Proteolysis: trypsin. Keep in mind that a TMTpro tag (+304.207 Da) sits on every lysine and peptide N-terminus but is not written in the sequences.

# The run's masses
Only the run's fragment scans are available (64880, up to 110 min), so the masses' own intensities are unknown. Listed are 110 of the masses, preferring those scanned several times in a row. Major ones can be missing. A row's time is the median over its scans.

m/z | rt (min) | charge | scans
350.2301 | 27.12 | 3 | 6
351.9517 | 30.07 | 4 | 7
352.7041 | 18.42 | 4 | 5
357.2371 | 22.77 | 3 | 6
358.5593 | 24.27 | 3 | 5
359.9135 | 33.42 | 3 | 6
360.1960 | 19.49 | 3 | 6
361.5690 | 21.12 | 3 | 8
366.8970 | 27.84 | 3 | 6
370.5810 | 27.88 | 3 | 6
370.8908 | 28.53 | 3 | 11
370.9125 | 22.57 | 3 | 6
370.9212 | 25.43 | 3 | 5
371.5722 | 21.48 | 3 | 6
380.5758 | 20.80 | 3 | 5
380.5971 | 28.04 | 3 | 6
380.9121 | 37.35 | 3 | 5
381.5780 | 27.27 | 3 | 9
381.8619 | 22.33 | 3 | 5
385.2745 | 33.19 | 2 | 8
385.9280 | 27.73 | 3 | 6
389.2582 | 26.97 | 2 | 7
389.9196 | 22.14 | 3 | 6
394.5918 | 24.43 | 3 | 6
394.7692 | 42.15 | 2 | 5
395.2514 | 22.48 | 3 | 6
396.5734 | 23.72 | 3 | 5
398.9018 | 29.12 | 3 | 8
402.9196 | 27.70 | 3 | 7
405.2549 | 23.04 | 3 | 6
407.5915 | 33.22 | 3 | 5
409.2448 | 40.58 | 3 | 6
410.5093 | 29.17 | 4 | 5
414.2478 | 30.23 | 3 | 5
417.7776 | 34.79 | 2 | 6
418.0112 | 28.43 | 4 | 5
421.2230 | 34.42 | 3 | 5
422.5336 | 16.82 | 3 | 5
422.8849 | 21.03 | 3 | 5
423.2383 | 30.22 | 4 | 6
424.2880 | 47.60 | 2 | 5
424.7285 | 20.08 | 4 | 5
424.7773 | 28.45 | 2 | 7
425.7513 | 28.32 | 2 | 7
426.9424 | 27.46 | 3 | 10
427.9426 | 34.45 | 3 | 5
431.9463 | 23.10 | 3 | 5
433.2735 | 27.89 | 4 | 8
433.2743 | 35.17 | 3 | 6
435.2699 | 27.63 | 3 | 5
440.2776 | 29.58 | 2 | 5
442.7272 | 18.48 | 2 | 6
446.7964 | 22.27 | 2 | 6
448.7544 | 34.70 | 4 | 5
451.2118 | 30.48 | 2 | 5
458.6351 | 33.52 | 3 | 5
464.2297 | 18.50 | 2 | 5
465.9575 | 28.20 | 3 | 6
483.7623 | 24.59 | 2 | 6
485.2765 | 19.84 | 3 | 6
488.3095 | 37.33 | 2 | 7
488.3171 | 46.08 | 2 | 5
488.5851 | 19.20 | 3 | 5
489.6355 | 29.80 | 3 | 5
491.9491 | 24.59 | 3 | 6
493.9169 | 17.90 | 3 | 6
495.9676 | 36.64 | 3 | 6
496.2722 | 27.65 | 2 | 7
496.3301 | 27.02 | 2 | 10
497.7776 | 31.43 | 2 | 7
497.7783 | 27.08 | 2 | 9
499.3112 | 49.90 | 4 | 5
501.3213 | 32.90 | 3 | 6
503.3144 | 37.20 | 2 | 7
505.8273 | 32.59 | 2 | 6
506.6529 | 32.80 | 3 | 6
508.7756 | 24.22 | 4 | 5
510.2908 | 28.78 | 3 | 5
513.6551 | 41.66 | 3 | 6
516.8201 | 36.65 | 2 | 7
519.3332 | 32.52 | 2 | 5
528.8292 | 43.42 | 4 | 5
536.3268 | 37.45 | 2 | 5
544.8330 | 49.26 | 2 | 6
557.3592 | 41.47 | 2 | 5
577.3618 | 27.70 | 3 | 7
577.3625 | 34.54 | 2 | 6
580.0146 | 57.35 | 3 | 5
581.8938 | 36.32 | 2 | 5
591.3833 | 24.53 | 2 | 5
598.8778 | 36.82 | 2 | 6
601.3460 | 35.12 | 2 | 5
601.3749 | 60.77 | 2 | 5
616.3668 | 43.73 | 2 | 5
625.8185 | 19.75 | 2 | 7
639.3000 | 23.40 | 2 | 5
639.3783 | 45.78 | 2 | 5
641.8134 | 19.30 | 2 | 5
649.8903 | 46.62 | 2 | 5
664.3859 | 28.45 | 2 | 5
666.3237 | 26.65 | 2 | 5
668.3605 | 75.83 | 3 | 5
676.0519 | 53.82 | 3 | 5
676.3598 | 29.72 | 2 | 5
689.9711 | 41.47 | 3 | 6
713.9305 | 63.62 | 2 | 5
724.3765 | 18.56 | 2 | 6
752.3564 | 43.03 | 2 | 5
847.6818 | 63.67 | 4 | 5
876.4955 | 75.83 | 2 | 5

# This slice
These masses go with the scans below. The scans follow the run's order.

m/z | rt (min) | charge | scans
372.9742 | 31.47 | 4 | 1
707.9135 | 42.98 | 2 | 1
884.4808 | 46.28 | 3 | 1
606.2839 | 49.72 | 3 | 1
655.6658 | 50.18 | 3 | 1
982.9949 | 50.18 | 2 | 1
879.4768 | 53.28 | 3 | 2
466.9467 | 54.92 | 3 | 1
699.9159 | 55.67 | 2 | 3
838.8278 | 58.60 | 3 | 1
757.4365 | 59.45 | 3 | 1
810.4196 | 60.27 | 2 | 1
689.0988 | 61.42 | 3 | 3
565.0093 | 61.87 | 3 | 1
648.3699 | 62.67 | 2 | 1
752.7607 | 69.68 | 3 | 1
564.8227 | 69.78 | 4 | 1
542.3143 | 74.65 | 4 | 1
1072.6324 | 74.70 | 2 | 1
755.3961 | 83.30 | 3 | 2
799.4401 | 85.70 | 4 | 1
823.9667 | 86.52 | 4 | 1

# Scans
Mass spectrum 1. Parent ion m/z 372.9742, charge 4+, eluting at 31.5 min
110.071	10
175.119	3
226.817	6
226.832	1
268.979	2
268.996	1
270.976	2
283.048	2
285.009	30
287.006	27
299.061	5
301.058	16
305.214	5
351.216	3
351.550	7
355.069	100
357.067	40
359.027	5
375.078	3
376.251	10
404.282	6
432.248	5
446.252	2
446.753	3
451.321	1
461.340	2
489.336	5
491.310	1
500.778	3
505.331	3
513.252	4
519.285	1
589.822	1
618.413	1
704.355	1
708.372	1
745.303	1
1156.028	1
Fragment ions: none made
Hits: no reliable match

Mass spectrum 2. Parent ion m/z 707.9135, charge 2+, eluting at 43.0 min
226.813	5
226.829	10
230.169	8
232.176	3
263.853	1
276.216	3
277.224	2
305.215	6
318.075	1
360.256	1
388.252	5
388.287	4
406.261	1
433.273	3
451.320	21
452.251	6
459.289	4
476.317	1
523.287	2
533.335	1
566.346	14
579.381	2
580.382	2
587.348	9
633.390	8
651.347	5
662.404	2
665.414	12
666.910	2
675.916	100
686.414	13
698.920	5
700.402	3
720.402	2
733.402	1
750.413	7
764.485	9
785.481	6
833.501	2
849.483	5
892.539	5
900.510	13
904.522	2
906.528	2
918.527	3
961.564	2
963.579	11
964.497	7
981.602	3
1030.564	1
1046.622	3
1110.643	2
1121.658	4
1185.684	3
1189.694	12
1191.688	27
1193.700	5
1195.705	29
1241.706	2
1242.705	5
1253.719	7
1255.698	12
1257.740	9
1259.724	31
Fragment ions:
- y(1) +K, 451.320
- y(2) +D, 566.346
- y(3) +V, 665.414
- y(4) +V, 764.485
- y(5) +Q, 892.539
- y(6) +A, 963.579
- b(1) +M(+15.99), 452.251
- b(2) +A, 523.287
- b(3) +Q, 651.347
- b(4) +V, 750.413
- b(5) +V, 849.483
- b(2)-CH4SO, 459.289
- b(3)-CH4SO, 587.348
- b(4)-CH4SO, 686.414
- b(5)-CH4SO, 785.481
- b(6)-CH4SO, 900.510
- p-CH4SO++, 675.916
- intact tag, 305.215
Hits:
1. M(+15.99)AQVVDK - 0.99

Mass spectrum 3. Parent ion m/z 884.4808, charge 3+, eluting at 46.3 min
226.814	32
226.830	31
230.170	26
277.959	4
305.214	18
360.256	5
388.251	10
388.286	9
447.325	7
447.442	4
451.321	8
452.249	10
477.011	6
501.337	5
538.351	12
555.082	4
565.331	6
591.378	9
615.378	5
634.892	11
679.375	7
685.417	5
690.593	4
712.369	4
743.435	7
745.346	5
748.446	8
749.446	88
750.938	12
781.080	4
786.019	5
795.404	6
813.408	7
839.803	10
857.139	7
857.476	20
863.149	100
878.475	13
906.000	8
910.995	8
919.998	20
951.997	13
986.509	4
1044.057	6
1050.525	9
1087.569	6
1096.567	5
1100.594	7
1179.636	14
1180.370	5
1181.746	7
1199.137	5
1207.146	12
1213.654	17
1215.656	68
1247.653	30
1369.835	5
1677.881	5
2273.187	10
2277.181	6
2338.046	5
Fragment ions:
- y(1) +K, 451.321
- y(2) +S, 538.351
- y(4) +PN, 749.446
- y(5) +K, 1181.746
- y(5)++, 591.378
- y(6)++ +S, 634.892
- y(7) +T, 1369.835
- y(7)++, 685.417
- y(8)++ +M, 750.938
- y(13)++, 1044.057
- y(14)++ +I, 1100.594
- b(1) +M(+15.99), 452.249
- b(2) +I, 565.331
- b(3) +N, 679.375
- b(6) +QNE, 1050.525
- b(11)++, 951.997
- y(10)-NH3++, 857.476
- b(2)-CH4SO, 501.337
- b(3)-CH4SO, 615.378
- b(4)-CH4SO, 743.435
- b(7)-CH4SO, 1087.569
- p-CH4SO+++, 863.149
- p-H2O+++, 878.475
- intact tag, 305.214
Hits:
1. M(+15.99)INQNETMTSKPNSK - 0.99

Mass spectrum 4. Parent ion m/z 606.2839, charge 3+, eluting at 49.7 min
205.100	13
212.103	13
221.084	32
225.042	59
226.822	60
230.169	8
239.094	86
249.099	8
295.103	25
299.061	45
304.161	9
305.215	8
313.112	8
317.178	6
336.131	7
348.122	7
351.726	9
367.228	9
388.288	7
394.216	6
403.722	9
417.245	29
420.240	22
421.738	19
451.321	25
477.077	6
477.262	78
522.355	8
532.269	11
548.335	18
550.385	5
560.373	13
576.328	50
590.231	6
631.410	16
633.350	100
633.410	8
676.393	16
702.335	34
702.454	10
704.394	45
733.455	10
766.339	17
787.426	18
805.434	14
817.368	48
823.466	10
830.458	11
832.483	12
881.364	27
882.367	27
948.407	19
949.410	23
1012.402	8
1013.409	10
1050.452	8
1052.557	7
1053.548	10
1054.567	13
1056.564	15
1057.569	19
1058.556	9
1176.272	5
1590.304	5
Fragment ions:
- y(2) +ER, 304.161
- y(3) +L, 417.245
- y(4) +D, 532.269
- y(6) +SM(+15.99), 766.339
- y(7) +D, 881.364
- y(8) +M, 1012.402
- b(1) +D, 420.240
- b(2) +G, 477.262
- b(3) +V, 576.328
- b(4) +G, 633.350
- b(5) +A, 704.394
- b(6) +T, 805.434
- y(6)-CH4SO, 702.335
- y(7)-CH4SO, 817.368
- y(8)-CH4SO, 948.407
- b(6)-H2O, 787.426
- a(3), 548.335
- a(5), 676.393
- int(TMD), 348.122
- intact tag, 305.215
- y(7) M+1, 882.367
- y(8)-CH4SO M+1, 949.410
- y(8) M+1, 1013.409
Hits:
1. DGVGATMDSM(+15.99)DLER - 0.99

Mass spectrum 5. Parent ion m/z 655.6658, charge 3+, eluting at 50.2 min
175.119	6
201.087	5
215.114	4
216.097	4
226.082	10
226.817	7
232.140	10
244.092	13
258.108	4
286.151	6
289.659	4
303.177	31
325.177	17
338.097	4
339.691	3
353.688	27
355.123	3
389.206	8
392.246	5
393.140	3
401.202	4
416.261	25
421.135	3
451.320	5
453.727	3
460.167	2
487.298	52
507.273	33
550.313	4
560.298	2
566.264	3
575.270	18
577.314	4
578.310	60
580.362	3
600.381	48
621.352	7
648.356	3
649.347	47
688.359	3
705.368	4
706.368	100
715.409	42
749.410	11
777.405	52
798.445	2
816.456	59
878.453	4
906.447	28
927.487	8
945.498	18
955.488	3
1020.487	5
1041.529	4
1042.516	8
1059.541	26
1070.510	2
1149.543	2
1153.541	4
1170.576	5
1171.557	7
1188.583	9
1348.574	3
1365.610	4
Fragment ions:
- y(1) +R, 175.119
- y(2) +G, 232.140
- y(3) +A, 303.177
- y(4) +I, 416.261
- y(5) +A, 487.298
- y(6) +I, 600.381
- y(7) +D, 715.409
- y(8) +T, 816.456
- y(9) +E, 945.498
- y(10) +N, 1059.541
- y(11) +E, 1188.583
- b(1) +S, 392.246
- b(2) +D, 507.273
- b(3) +A, 578.310
- b(4) +A, 649.347
- b(5) +G, 706.368
- b(6) +A, 777.405
- b(7) +E, 906.447
- b(8) +N, 1020.487
- b(9) +E, 1149.543
- b(11) +TD, 1365.610
- y(2)-NH3, 215.114
- y(3)-NH3, 286.151
- y(8)-H2O, 798.445
- y(9)-H2O, 927.487
- y(10)-H2O, 1041.529
- y(10)-NH3, 1042.516
- y(11)-H2O, 1170.576
- y(11)-NH3, 1171.557
- b(3)-H2O, 560.298
- b(5)-H2O, 688.359
- b(11)-NH3, 1348.574
- a(3), 550.313
- a(4), 621.352
- a(6), 749.410
- a(7), 878.453
- int(AE), 201.087
- int(EN-CO), 216.097
- int(EN-H2O), 226.082
- int(EN), 244.092
- int(DAA), 258.108
- int(TDIA), 401.202
- int(NETD), 460.167
Hits:
1. SDAAGAENETDIAIAGR - 0.99

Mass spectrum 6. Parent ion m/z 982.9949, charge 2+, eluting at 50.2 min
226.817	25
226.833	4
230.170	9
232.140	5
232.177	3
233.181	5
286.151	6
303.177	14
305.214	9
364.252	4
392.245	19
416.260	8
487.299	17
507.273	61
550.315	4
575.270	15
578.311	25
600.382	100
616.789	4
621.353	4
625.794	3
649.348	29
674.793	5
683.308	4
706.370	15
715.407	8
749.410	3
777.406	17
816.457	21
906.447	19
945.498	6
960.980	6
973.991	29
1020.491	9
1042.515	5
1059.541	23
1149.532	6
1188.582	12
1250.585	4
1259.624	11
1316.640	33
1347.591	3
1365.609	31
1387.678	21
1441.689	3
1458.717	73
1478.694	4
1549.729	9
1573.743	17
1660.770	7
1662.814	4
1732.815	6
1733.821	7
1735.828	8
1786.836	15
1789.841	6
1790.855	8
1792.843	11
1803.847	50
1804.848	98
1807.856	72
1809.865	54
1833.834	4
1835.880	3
Same neutral mass as scan 5, at another charge and at about the same time. The peaks in common include that scan's y(4), y(5), y(6), y(7), y(8), y(9), y(10) and y(11).
Fragment ions:
- y(2) +GR, 232.140
- y(3) +A, 303.177
- y(4) +I, 416.260
- y(5) +A, 487.299
- y(6) +I, 600.382
- y(7) +D, 715.407
- y(8) +T, 816.457
- y(9) +E, 945.498
- y(10) +N, 1059.541
- y(11) +E, 1188.582
- y(12) +A, 1259.624
- y(13) +G, 1316.640
- y(14) +A, 1387.678
- y(15) +A, 1458.717
- y(16) +D, 1573.743
- b(1) +S, 392.245
- b(2) +D, 507.273
- b(3) +A, 578.311
- b(4) +A, 649.348
- b(5) +G, 706.370
- b(6) +A, 777.406
- b(7) +E, 906.447
- b(8) +N, 1020.491
- b(9) +E, 1149.532
- b(10) +T, 1250.585
- b(11) +D, 1365.609
- b(12) +I, 1478.694
- b(13) +A, 1549.729
- b(14) +I, 1662.814
- y(3)-NH3, 286.151
- y(10)-NH3, 1042.515
- y(15)-NH3, 1441.689
- b(11)-H2O, 1347.591
- a(1), 364.252
- a(3), 550.315
- a(4), 621.353
- a(6), 749.410
- p-H2O++, 973.991
- intact tag, 305.214
Hits:
1. SDAAGAENETDIAIAGR - 0.99

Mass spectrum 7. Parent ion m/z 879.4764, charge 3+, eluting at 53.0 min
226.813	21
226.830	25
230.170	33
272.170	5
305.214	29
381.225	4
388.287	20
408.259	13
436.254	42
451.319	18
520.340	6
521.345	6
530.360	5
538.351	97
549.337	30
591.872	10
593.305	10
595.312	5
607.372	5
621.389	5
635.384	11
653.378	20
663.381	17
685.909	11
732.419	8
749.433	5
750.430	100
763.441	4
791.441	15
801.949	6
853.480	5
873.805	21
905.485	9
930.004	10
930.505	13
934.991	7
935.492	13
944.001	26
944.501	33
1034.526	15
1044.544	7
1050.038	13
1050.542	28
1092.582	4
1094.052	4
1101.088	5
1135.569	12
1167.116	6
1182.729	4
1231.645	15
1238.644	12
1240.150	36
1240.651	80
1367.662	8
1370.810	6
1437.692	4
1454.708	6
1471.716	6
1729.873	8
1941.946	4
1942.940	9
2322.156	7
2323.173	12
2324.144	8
Fragment ions:
- y(1) +K, 451.319
- y(2) +S, 538.351
- y(3) +N(+0.98), 653.378
- y(4) +P, 750.430
- y(5) +K, 1182.729
- y(5)++, 591.872
- y(6)++ +S, 635.384
- y(7) +T, 1370.810
- y(7)++, 685.909
- y(9)++ +TM, 801.949
- y(13)++, 1044.544
- y(14)++ +I, 1101.088
- b(1) +M, 436.254
- b(2) +I, 549.337
- b(3) +N, 663.381
- b(4) +Q, 791.441
- b(5) +N, 905.485
- b(6) +E, 1034.526
- b(7) +T, 1135.569
- b(9) +MT, 1367.662
- b(11)++ +SK, 944.001
- b(13)++ +PN(+0.98), 1050.038
- y(2)-H2O, 520.340
- y(4)-H2O, 732.419
- y(14)-NH3++, 1092.582
- b(11)-H2O++, 934.991
- b(11)-NH3++, 935.492
- a(1), 408.259
- a(2), 521.345
- a(4), 763.441
- p-NH3+++, 873.805
- int(KP), 530.360
- int(TSK), 621.389
- intact tag, 305.214
- b(11)++ M+1, 944.501
- b(13)++ M+1, 1050.542
Hits:
1. MINQNETMTSKPN(+0.98)SK - 0.99

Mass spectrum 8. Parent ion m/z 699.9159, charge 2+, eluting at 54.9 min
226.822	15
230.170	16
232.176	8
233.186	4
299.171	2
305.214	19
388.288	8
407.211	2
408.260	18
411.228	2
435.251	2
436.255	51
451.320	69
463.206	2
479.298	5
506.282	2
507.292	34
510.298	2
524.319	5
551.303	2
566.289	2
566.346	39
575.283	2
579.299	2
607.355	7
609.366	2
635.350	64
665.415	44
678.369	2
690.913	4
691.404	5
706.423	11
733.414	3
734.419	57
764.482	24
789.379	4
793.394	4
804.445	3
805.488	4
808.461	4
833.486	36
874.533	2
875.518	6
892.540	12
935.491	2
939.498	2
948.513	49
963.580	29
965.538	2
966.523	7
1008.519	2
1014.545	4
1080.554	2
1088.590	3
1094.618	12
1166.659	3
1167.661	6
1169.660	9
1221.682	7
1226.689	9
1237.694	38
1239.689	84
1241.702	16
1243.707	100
Against scan 2, the neutral mass is about 16.00 Da lighter. The peaks in common include that scan's y(1), y(2), y(3), y(4), y(5) and y(6). Moved by the same mass: scan 2's b(1) to 436.255, b(2) to 507.292, b(3) to 635.350, b(4) to 734.419, b(5) to 833.486.
Fragment ions:
- y(1) +K, 451.320
- y(2) +D, 566.346
- y(3) +V, 665.415
- y(4) +V, 764.482
- y(5) +Q, 892.540
- y(6) +A, 963.580
- b(1) +M, 436.255
- b(2) +A, 507.292
- b(3) +Q, 635.350
- b(4) +V, 734.419
- b(5) +V, 833.486
- b(6) +D, 948.513
- y(5)-H2O, 874.533
- y(5)-NH3, 875.518
- a(1), 408.260
- a(2), 479.298
- a(3), 607.355
- a(4), 706.423
- a(5), 805.488
- p-H2O++, 690.913
- p-NH3++, 691.404
- int(AQV), 299.171
- intact tag, 305.214
Hits:
1. MAQVVDK - 0.99

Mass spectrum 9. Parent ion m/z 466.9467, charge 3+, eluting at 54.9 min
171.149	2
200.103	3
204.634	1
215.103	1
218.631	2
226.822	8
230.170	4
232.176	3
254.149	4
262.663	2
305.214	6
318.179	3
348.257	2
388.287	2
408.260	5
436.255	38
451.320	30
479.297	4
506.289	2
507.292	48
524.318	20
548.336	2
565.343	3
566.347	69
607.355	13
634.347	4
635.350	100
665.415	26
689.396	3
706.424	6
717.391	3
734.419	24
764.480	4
The same neutral mass as scan 8, at another charge and at about the same time. The peaks in common include that scan's b(1), b(2), b(3), b(4), y(1), y(2), y(3) and y(4).
Fragment ions:
- y(1) +K, 451.320
- y(2) +D, 566.347
- y(3) +V, 665.415
- y(4) +V, 764.480
- b(1) +M, 436.255
- b(2) +A, 507.292
- b(3) +Q, 635.350
- b(4) +V, 734.419
- y(2)-H2O, 548.336
- b(4)-NH3, 717.391
- a(1), 408.260
- a(2), 479.297
- a(3), 607.355
- a(4), 706.424
- int(AQ), 200.103
- int(VD), 215.103
- intact tag, 305.214
Hits:
1. MAQVVDK - 0.99

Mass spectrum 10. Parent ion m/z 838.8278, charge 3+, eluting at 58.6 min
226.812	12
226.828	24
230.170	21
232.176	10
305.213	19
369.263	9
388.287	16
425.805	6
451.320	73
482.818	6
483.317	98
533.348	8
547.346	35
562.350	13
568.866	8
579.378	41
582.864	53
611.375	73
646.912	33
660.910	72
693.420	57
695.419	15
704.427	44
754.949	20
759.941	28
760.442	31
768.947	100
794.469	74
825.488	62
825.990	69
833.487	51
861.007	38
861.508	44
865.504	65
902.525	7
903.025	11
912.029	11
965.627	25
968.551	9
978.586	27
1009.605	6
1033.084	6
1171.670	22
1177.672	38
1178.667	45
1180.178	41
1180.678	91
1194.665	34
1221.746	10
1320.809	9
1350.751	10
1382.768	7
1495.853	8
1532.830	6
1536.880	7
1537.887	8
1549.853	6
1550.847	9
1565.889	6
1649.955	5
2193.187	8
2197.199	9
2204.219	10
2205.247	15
Fragment ions:
- y(1) +K, 451.320
- y(2) +Q, 579.378
- y(3) +N, 693.420
- y(4) +T, 794.469
- y(5) +A, 865.504
- y(6) +L, 978.586
- y(8) +SE, 1194.665
- y(10) +GV, 1350.751
- y(12) +QA, 1549.853
- b(1)++ +K, 369.263
- b(2)++ +L, 425.805
- b(3) +D, 965.627
- b(3)++, 483.317
- b(4)++ +Q, 547.346
- b(5)++ +A, 582.864
- b(6) +G, 1221.746
- b(6)++, 611.375
- b(7) +V, 1320.809
- b(7)++, 660.910
- b(8)++ +S, 704.427
- b(9) +E, 1536.880
- b(9)++, 768.947
- b(10) +L, 1649.955
- b(10)++, 825.488
- b(11)++ +A, 861.007
- b(13)++ +TN, 968.551
- y(2)-NH3, 562.350
- y(12)-NH3, 1532.830
- b(8)-H2O++, 695.419
- b(9)-H2O++, 759.941
- b(12)-H2O++, 902.525
- b(12)-NH3++, 903.025
- intact tag, 305.213
- b(9)-H2O++ M+1, 760.442
- b(10)++ M+1, 825.990
- b(11)++ M+1, 861.508
- b(9) M+1, 1537.887
- y(12) M+1, 1550.847
Hits:
1. KLDQAGVSELATNQK - 0.99

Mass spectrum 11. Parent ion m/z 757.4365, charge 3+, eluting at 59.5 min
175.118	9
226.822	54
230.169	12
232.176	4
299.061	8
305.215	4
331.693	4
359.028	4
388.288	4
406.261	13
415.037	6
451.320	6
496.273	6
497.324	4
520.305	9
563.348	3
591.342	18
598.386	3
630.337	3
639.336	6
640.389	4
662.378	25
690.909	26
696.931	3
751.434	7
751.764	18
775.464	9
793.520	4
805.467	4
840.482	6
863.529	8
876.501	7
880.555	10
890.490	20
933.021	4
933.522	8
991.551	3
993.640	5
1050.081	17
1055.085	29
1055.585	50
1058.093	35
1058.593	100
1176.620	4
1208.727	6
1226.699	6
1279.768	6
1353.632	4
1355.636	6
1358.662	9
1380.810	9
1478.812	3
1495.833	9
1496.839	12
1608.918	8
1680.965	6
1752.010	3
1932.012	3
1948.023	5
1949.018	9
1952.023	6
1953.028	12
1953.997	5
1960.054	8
Fragment ions:
- y(1) +R, 175.118
- y(4) +SVK, 793.520
- y(5) +S, 880.555
- y(6) +I, 993.640
- y(6)++, 497.324
- y(8) +NT, 1208.727
- y(9) +A, 1279.768
- y(9)++, 640.389
- y(10) +T, 1380.810
- y(10)++, 690.909
- y(11) +D, 1495.833
- y(12) +L, 1608.918
- y(13)++ +A, 840.482
- y(15)++ +NA, 933.021
- b(1) +T, 406.261
- b(2) +N, 520.305
- b(3) +A, 591.342
- b(4) +A, 662.378
- b(5) +L, 775.464
- b(6) +D, 890.490
- b(9) +TAN, 1176.620
- y(5)-NH3, 863.529
- y(11)-NH3, 1478.812
- a(3), 563.348
- p-H2O+++, 751.434
- p-NH3+++, 751.764
- intact tag, 305.215
- y(11) M+1, 1496.839
Hits:
1. TNAALDTANTISSVKR - 0.99

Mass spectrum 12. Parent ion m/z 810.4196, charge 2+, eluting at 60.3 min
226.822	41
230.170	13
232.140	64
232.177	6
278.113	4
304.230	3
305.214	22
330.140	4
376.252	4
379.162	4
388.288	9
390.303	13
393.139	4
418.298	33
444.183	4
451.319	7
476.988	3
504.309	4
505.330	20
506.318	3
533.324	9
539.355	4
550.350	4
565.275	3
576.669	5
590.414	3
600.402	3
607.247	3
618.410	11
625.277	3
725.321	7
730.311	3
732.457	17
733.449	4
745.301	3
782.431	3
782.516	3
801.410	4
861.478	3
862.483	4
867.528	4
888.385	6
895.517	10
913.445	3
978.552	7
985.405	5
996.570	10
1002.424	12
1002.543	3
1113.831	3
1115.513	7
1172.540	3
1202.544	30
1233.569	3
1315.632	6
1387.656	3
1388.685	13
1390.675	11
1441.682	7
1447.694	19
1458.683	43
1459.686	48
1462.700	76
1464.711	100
Fragment ions:
- y(2) +GR, 232.140
- y(6), 725.321
- y(7) +Y, 888.385
- y(8) +N, 1002.424
- y(9) +I, 1115.513
- y(10) +S, 1202.544
- b(1) +L, 418.298
- b(2) +S, 505.330
- b(3) +I, 618.410
- b(4) +N, 732.457
- b(5) +Y, 895.517
- b(6) +T, 996.570
- y(3)-NH3, 330.140
- y(4)-NH3, 444.183
- y(5)-NH3, 607.247
- y(8)-NH3, 985.405
- b(3)-H2O, 600.402
- b(6)-H2O, 978.552
- a(1), 390.303
- a(3), 590.414
- a(5), 867.528
- p-H2O++, 801.410
- int(NYT), 379.162
- int(YND), 393.139
- intact tag, 305.214
Hits:
1. LSINYTYNDGR - 0.50
2. LSLNYTYNDGR - 0.50
These differ only by I and L, which have the same mass.

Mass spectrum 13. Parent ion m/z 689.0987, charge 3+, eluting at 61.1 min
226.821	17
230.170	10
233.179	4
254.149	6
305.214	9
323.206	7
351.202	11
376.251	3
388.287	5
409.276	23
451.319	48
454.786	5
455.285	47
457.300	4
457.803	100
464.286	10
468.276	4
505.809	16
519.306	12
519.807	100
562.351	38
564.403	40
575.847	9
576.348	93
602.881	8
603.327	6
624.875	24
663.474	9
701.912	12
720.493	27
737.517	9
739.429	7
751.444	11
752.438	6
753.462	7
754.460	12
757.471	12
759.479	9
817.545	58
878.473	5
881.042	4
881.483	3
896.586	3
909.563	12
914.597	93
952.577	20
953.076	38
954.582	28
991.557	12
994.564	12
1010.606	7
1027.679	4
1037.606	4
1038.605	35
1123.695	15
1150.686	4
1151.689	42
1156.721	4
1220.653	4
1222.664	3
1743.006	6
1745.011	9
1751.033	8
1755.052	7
Fragment ions:
- y(1) +K, 451.319
- y(2) +I, 564.403
- y(3) +V, 663.474
- y(4) +G, 720.493
- y(5) +P, 817.545
- y(5)++, 409.276
- y(6) +P, 914.597
- y(6)++, 457.803
- y(7) +L, 1027.679
- y(8) +E, 1156.721
- b(1) +K, 737.517
- b(3) +GD, 909.563
- b(3)++, 455.285
- b(4) +E, 1038.605
- b(4)++, 519.807
- b(5) +L, 1151.689
- b(5)++, 576.348
- b(6)++ +P, 624.875
- b(8)++ +PG, 701.912
- b(9)++ +V, 751.444
- a(4), 1010.606
- a(5), 1123.695
- int(PGV), 254.149
- int(PPGV), 351.202
- int(PPGVI), 464.286
- intact tag, 305.214
Hits:
1. KGDELPPGVIK - 0.99

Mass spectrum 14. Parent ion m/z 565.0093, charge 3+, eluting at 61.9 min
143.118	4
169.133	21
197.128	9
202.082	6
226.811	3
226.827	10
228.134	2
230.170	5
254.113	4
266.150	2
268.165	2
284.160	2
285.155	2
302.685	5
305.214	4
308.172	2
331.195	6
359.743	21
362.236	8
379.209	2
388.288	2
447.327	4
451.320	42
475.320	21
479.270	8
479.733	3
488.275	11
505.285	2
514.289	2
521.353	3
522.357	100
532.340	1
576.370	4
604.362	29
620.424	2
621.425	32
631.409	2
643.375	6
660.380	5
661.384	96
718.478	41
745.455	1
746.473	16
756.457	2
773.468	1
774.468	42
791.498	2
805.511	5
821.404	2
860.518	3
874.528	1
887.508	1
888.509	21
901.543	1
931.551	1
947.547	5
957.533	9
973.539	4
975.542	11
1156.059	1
Fragment ions:
- y(1) +K, 451.320
- y(2) +A, 522.357
- y(3) +V, 621.425
- y(4) +P, 718.478
- y(4)++, 359.743
- y(5) +S, 805.511
- b(1) +G, 362.236
- b(2) +L, 475.320
- b(3) +E, 604.362
- b(4) +G, 661.384
- b(5) +I, 774.468
- b(6) +N, 888.509
- b(7) +S, 975.542
- y(6)-H2O, 901.543
- b(4)-H2O, 643.375
- b(5)-H2O, 756.457
- b(7)-H2O, 957.533
- a(2), 447.327
- a(3), 576.370
- a(5), 746.473
- a(6), 860.518
- a(7), 947.547
- int(PV-CO), 169.133
- int(PV), 197.128
- int(NS), 202.082
- int(IN), 228.134
- int(SPV-H2O), 266.150
- int(PVA), 268.165
- int(SPV), 284.160
- int(GIN), 285.155
- intact tag, 305.214
Hits:
1. GLEGINSPVAK - 0.99

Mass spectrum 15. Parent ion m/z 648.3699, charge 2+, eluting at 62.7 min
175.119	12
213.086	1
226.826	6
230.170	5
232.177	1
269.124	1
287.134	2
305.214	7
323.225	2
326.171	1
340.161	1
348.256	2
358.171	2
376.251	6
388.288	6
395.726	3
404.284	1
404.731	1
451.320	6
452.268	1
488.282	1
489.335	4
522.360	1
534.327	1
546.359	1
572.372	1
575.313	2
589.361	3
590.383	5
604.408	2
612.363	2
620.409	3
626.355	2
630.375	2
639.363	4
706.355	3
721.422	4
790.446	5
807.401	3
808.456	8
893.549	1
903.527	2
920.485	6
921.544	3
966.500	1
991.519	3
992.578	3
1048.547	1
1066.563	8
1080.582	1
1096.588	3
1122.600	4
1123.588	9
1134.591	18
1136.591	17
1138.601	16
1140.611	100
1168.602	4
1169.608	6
Fragment ions:
- y(1) +R, 175.119
- y(4) +LAE, 488.282
- y(5) +S, 575.313
- y(6) +M, 706.355
- y(7) +T, 807.401
- y(8) +L, 920.485
- b(1) +A, 376.251
- b(2) +L, 489.335
- b(3) +T, 590.383
- b(4) +M, 721.422
- b(5) +S, 808.456
- b(6) +L, 921.544
- b(7) +A, 992.578
- y(2)-NH3, 287.134
- y(3)-NH3, 358.171
- b(3)-H2O, 572.372
- b(5)-H2O, 790.446
- b(6)-H2O, 903.527
- a(1), 348.256
- a(6), 893.549
- p-H2O++, 639.363
- intact tag, 305.214
Hits:
1. ALTMSLAER - 0.99

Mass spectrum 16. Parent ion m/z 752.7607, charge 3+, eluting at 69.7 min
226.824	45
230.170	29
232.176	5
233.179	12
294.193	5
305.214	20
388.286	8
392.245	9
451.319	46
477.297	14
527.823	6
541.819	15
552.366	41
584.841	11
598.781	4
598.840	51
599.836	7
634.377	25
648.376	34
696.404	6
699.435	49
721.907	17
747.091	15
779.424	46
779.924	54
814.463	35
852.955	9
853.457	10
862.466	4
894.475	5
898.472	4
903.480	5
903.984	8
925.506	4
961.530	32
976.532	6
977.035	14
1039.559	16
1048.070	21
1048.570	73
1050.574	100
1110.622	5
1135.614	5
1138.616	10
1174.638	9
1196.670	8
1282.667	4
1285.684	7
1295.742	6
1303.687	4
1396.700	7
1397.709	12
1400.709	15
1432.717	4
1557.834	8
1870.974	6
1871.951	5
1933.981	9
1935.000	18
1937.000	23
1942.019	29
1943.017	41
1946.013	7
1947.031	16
Fragment ions:
- y(1) +K, 451.319
- y(2) +T, 552.366
- y(3) +F, 699.435
- y(4) +D, 814.463
- y(5) +F, 961.530
- y(7) +NV, 1174.638
- y(8) +E, 1303.687
- y(9) +E, 1432.717
- b(1) +S, 392.245
- b(3)++ +KE, 477.297
- b(4)++ +E, 541.819
- b(5) +N, 1196.670
- b(5)++, 598.840
- b(6) +V, 1295.742
- b(6)++, 648.376
- b(7)++ +F, 721.907
- b(8) +D, 1557.834
- b(8)++, 779.424
- b(9)++ +F, 852.955
- b(10)++ +T, 903.480
- b(10)-H2O++, 894.475
- p-NH3+++, 747.091
- intact tag, 305.214
- b(8)++ M+1, 779.924
- b(9)++ M+1, 853.457
- b(10)++ M+1, 903.984
Hits:
1. SKEENVFDFTK - 0.99

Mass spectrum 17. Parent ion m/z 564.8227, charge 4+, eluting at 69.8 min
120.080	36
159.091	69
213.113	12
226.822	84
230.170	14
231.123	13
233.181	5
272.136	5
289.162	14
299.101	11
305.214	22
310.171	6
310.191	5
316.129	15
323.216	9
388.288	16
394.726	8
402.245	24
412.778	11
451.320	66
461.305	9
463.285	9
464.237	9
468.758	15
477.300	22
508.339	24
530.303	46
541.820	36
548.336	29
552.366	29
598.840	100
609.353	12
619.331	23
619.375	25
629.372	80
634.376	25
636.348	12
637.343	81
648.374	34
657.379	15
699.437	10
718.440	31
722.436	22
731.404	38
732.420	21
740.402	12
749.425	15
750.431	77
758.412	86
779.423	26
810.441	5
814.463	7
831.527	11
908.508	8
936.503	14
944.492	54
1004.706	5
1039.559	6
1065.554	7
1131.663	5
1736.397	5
Same neutral mass as scan 16, in a different charge state and at about the same time. Recurring here: scan 16's b(4)++, b(5)++, b(6)++, b(8)++, y(1), y(2), y(3) and y(4).
Fragment ions:
- y(1) +K, 451.320
- y(2) +T, 552.366
- y(3) +F, 699.437
- y(4) +D, 814.463
- b(2)++ +SK, 412.778
- b(3)++ +E, 477.300
- b(4)++ +E, 541.820
- b(5)++ +N, 598.840
- b(6)++ +V, 648.374
- b(8)++ +FD, 779.423
- immonium F, 120.080
- intact tag, 305.214
Hits:
1. SKEENVFDFTK - 0.99
Likely interfering peptide: GSVAVLIKDEEGK/4 at m/z 565.09, with y(2) 508.339, b(3) 548.336, b(4) 619.375, b(5) 718.440, b(6) 831.527

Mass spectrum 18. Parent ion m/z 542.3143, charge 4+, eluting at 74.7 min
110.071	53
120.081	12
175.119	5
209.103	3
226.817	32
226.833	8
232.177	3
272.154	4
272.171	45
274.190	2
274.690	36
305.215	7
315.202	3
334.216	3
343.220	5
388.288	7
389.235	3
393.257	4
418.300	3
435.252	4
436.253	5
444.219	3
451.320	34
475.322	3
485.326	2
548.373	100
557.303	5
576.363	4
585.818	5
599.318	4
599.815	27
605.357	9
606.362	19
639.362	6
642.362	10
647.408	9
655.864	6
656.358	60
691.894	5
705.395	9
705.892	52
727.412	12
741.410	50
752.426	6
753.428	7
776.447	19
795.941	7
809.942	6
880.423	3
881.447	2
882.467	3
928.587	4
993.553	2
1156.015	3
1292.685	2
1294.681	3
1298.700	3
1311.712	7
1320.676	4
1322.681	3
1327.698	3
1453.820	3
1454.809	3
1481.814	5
Fragment ions:
- y(1) +K, 451.320
- y(2) +P, 548.373
- y(2)++, 274.690
- y(3)++ +H, 343.220
- y(9)++, 639.362
- y(12)++ +AEI, 795.941
- b(1) +L, 418.300
- b(2) +G, 475.322
- b(3) +T, 576.363
- b(4) +A, 647.408
- b(5) +E, 776.447
- b(10), 1311.712
- b(12) +VA, 1481.814
- b(13)++ +H, 809.942
- a(12), 1453.820
- immonium H, 110.071
- intact tag, 305.215
Hits:
1. LGTAEIESALVAHPK and a sodium ion in place of a proton (+21.982 Da), position not fixed by the fragments - 0.90

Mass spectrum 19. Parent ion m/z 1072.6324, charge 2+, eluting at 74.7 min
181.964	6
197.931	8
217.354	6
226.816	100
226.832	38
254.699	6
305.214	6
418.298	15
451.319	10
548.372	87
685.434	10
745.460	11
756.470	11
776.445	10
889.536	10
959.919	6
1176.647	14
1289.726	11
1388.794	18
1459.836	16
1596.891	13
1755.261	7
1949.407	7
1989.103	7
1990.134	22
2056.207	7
Against scan 18, this peptide measures about 21.98 Da lighter. Shared peaks include scan 18's b(1), b(5), y(1) and y(2). Shifted by that mass: scan 18's b(10) to 1289.726, b(12) to 1459.836.
Fragment ions:
- y(1) +K, 451.319
- y(2) +P, 548.372
- y(3) +H, 685.434
- y(4) +A, 756.470
- b(1) +L, 418.298
- b(5), 776.445
- b(6) +I, 889.536
- b(9) +ESA, 1176.647
- b(10) +L, 1289.726
- b(11) +V, 1388.794
- b(12) +A, 1459.836
- b(13) +H, 1596.891
- intact tag, 305.214
Hits:
1. LGTAEIESALVAHPK - 0.99

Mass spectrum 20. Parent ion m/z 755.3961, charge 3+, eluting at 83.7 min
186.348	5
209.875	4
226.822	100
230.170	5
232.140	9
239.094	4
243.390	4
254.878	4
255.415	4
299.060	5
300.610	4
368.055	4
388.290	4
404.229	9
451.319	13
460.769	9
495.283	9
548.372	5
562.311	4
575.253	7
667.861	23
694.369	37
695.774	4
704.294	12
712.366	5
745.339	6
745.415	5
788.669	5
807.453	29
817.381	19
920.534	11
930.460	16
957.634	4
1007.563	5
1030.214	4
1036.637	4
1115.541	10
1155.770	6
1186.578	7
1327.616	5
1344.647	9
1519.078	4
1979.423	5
Fragment ions:
- y(2) +GR, 232.140
- y(5) +NNN(+0.98), 575.253
- y(6) +E, 704.294
- y(7) +I, 817.381
- y(8) +L, 930.460
- y(10) +NA, 1115.541
- y(11) +A, 1186.578
- y(13) +SA, 1344.647
- b(4), 694.369
- b(5) +I, 807.453
- b(6) +L, 920.534
- b(7) +S, 1007.563
- y(13)-NH3, 1327.616
- b(3)-H2O, 562.311
Hits:
1. STSNILSAANALIENNN(+0.98)GR - 0.70
2. STSNILSAANALIENN(+0.98)NGR - 0.15
3. STSNILSAANALIEN(+0.98)NNGR - 0.15
The fragments leave the site open.

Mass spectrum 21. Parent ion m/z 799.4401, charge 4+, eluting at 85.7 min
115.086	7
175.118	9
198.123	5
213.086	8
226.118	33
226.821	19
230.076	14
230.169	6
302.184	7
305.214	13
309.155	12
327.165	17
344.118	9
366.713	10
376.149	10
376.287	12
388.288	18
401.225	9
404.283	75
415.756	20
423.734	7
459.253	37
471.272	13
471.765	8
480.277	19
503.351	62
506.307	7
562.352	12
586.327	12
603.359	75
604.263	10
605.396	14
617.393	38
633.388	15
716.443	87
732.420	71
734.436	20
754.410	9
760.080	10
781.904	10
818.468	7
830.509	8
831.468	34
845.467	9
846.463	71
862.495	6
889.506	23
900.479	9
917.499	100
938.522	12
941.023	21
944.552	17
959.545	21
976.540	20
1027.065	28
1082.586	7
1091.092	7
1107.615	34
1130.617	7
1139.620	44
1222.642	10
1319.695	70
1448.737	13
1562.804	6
Fragment ions:
- y(1) +R, 175.118
- y(4) +AFL, 506.307
- y(5) +P, 603.359
- y(5)++, 302.184
- y(6) +I, 716.443
- y(7) +D, 831.468
- y(8) +L, 944.552
- y(9) +Y, 1107.615
- y(10) +D, 1222.642
- y(11) +P, 1319.695
- y(12) +E, 1448.737
- y(13)++ +K, 941.023
- y(14)++ +A, 976.540
- y(15)++ +T, 1027.065
- y(16)++ +Q, 1091.092
- y(17)++ +P, 1139.620
- y(17)+++, 760.080
- b(1) +V, 404.283
- b(2) +V, 503.351
- b(3) +N, 617.393
- b(4) +D, 732.420
- b(5) +N, 846.463
- b(6) +A, 917.499
- b(12)++, 938.522
- y(5)-NH3, 586.327
- y(16)-NH3++, 1082.586
- y(17)-H2O++, 1130.617
- b(6)-NH3, 900.479
- a(1), 376.287
- a(5), 818.468
- a(6), 889.506
- int(PQ-CO), 198.123
- int(PD), 213.086
- int(PQ), 226.118
- int(ND), 230.076
- int(PQT-H2O), 309.155
- int(PQT), 327.165
- int(NDN), 344.118
- int(PDY), 376.149
- int(KE), 562.352
- int(PDYLD), 604.263
- int(TAK), 605.396
- int(AKE), 633.388
- int(TAKE), 734.436
- int(PQTAK), 830.509
- int(PQTAKE), 959.545
- intact tag, 305.214
Hits:
1. VVNDNAPQTAKEPDYLDIPAFLR - 0.99

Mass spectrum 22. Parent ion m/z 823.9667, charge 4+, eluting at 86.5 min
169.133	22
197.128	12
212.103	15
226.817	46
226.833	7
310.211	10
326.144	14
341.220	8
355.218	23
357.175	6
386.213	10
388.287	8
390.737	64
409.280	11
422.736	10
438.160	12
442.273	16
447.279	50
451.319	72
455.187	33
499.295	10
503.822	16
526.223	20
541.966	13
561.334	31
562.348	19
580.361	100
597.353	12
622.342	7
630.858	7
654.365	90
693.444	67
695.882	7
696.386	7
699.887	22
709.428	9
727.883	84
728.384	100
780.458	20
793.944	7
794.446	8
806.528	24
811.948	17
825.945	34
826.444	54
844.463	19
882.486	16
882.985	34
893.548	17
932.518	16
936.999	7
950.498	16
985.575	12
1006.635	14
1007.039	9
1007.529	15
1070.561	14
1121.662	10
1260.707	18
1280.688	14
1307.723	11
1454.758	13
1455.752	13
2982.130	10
Fragment ions:
- y(1) +K, 451.319
- y(2) +E, 580.361
- y(3) +L, 693.444
- y(4) +L, 806.528
- y(8), 1260.707
- y(8)++, 630.858
- b(1) +H, 442.273
- b(2) +G, 499.295
- b(4) +PL, 709.428
- b(4)++, 355.218
- b(5)++ +A, 390.737
- b(6) +L, 893.548
- b(6)++, 447.279
- b(7) +I, 1006.635
- b(7)++, 503.822
- b(8) +D, 1121.662
- b(8)++, 561.334
- b(10) +AD, 1307.723
- b(10)++, 654.365
- b(11) +M(+15.99), 1454.758
- b(11)++, 727.883
- b(13)++ +PV, 825.945
- b(14)++ +I, 882.486
- y(2)-H2O, 562.348
- y(8)-NH3++, 622.342
- int(PV-CO), 169.133
- int(PV), 197.128
- int(PN), 212.103
- int(PVI), 310.211
- int(PNN), 326.144
- int(NEL), 357.175
- int(PVIV), 409.280
- int(PNNE), 455.187
- b(11)++ M+1, 728.384
- b(13)++ M+1, 826.444
- b(14)++ M+1, 882.985
- b(11) M+1, 1455.752
Hits:
1. HGPLALIDADM(+15.99)PVIVVAPNNELLEK - 0.99
Likely interfering peptide: STENTEKWDSLLPLPEPYVVPGGR/4 at m/z 823.95, with y(4) 386.213, y(8) 844.463, y(10) 1070.561, y(12) 1280.688

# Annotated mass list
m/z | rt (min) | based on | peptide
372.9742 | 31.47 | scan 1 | unlabelled
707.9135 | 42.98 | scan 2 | M(+15.99)AQVVDK
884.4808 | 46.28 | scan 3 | M(+15.99)INQNETMTSKPNSK
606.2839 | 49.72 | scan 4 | DGVGATMDSM(+15.99)DLER
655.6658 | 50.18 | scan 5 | SDAAGAENETDIAIAGR
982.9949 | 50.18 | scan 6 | SDAAGAENETDIAIAGR
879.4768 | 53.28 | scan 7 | MINQNETMTSKPN(+0.98)SK
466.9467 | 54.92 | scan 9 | MAQVVDK
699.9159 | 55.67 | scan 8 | MAQVVDK
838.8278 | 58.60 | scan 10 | KLDQAGVSELATNQK
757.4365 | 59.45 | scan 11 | TNAALDTANTISSVKR
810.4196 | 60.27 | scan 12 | LSINYTYNDGR (I or L uncertain)
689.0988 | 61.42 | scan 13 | KGDELPPGVIK
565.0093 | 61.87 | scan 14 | GLEGINSPVAK
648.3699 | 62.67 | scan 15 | ALTMSLAER
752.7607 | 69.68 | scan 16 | SKEENVFDFTK
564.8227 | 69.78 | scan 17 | SKEENVFDFTK
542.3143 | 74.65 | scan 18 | LGTAEIESALVAHPK + a sodium ion in place of a proton (+21.982 Da) (site open)
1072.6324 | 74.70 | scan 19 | LGTAEIESALVAHPK
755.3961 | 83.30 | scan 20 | STSNILSAANALIENNN(+0.98)GR (site uncertain)
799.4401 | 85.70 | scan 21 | VVNDNAPQTAKEPDYLDIPAFLR
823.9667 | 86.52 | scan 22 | HGPLALIDADM(+15.99)PVIVVAPNNELLEK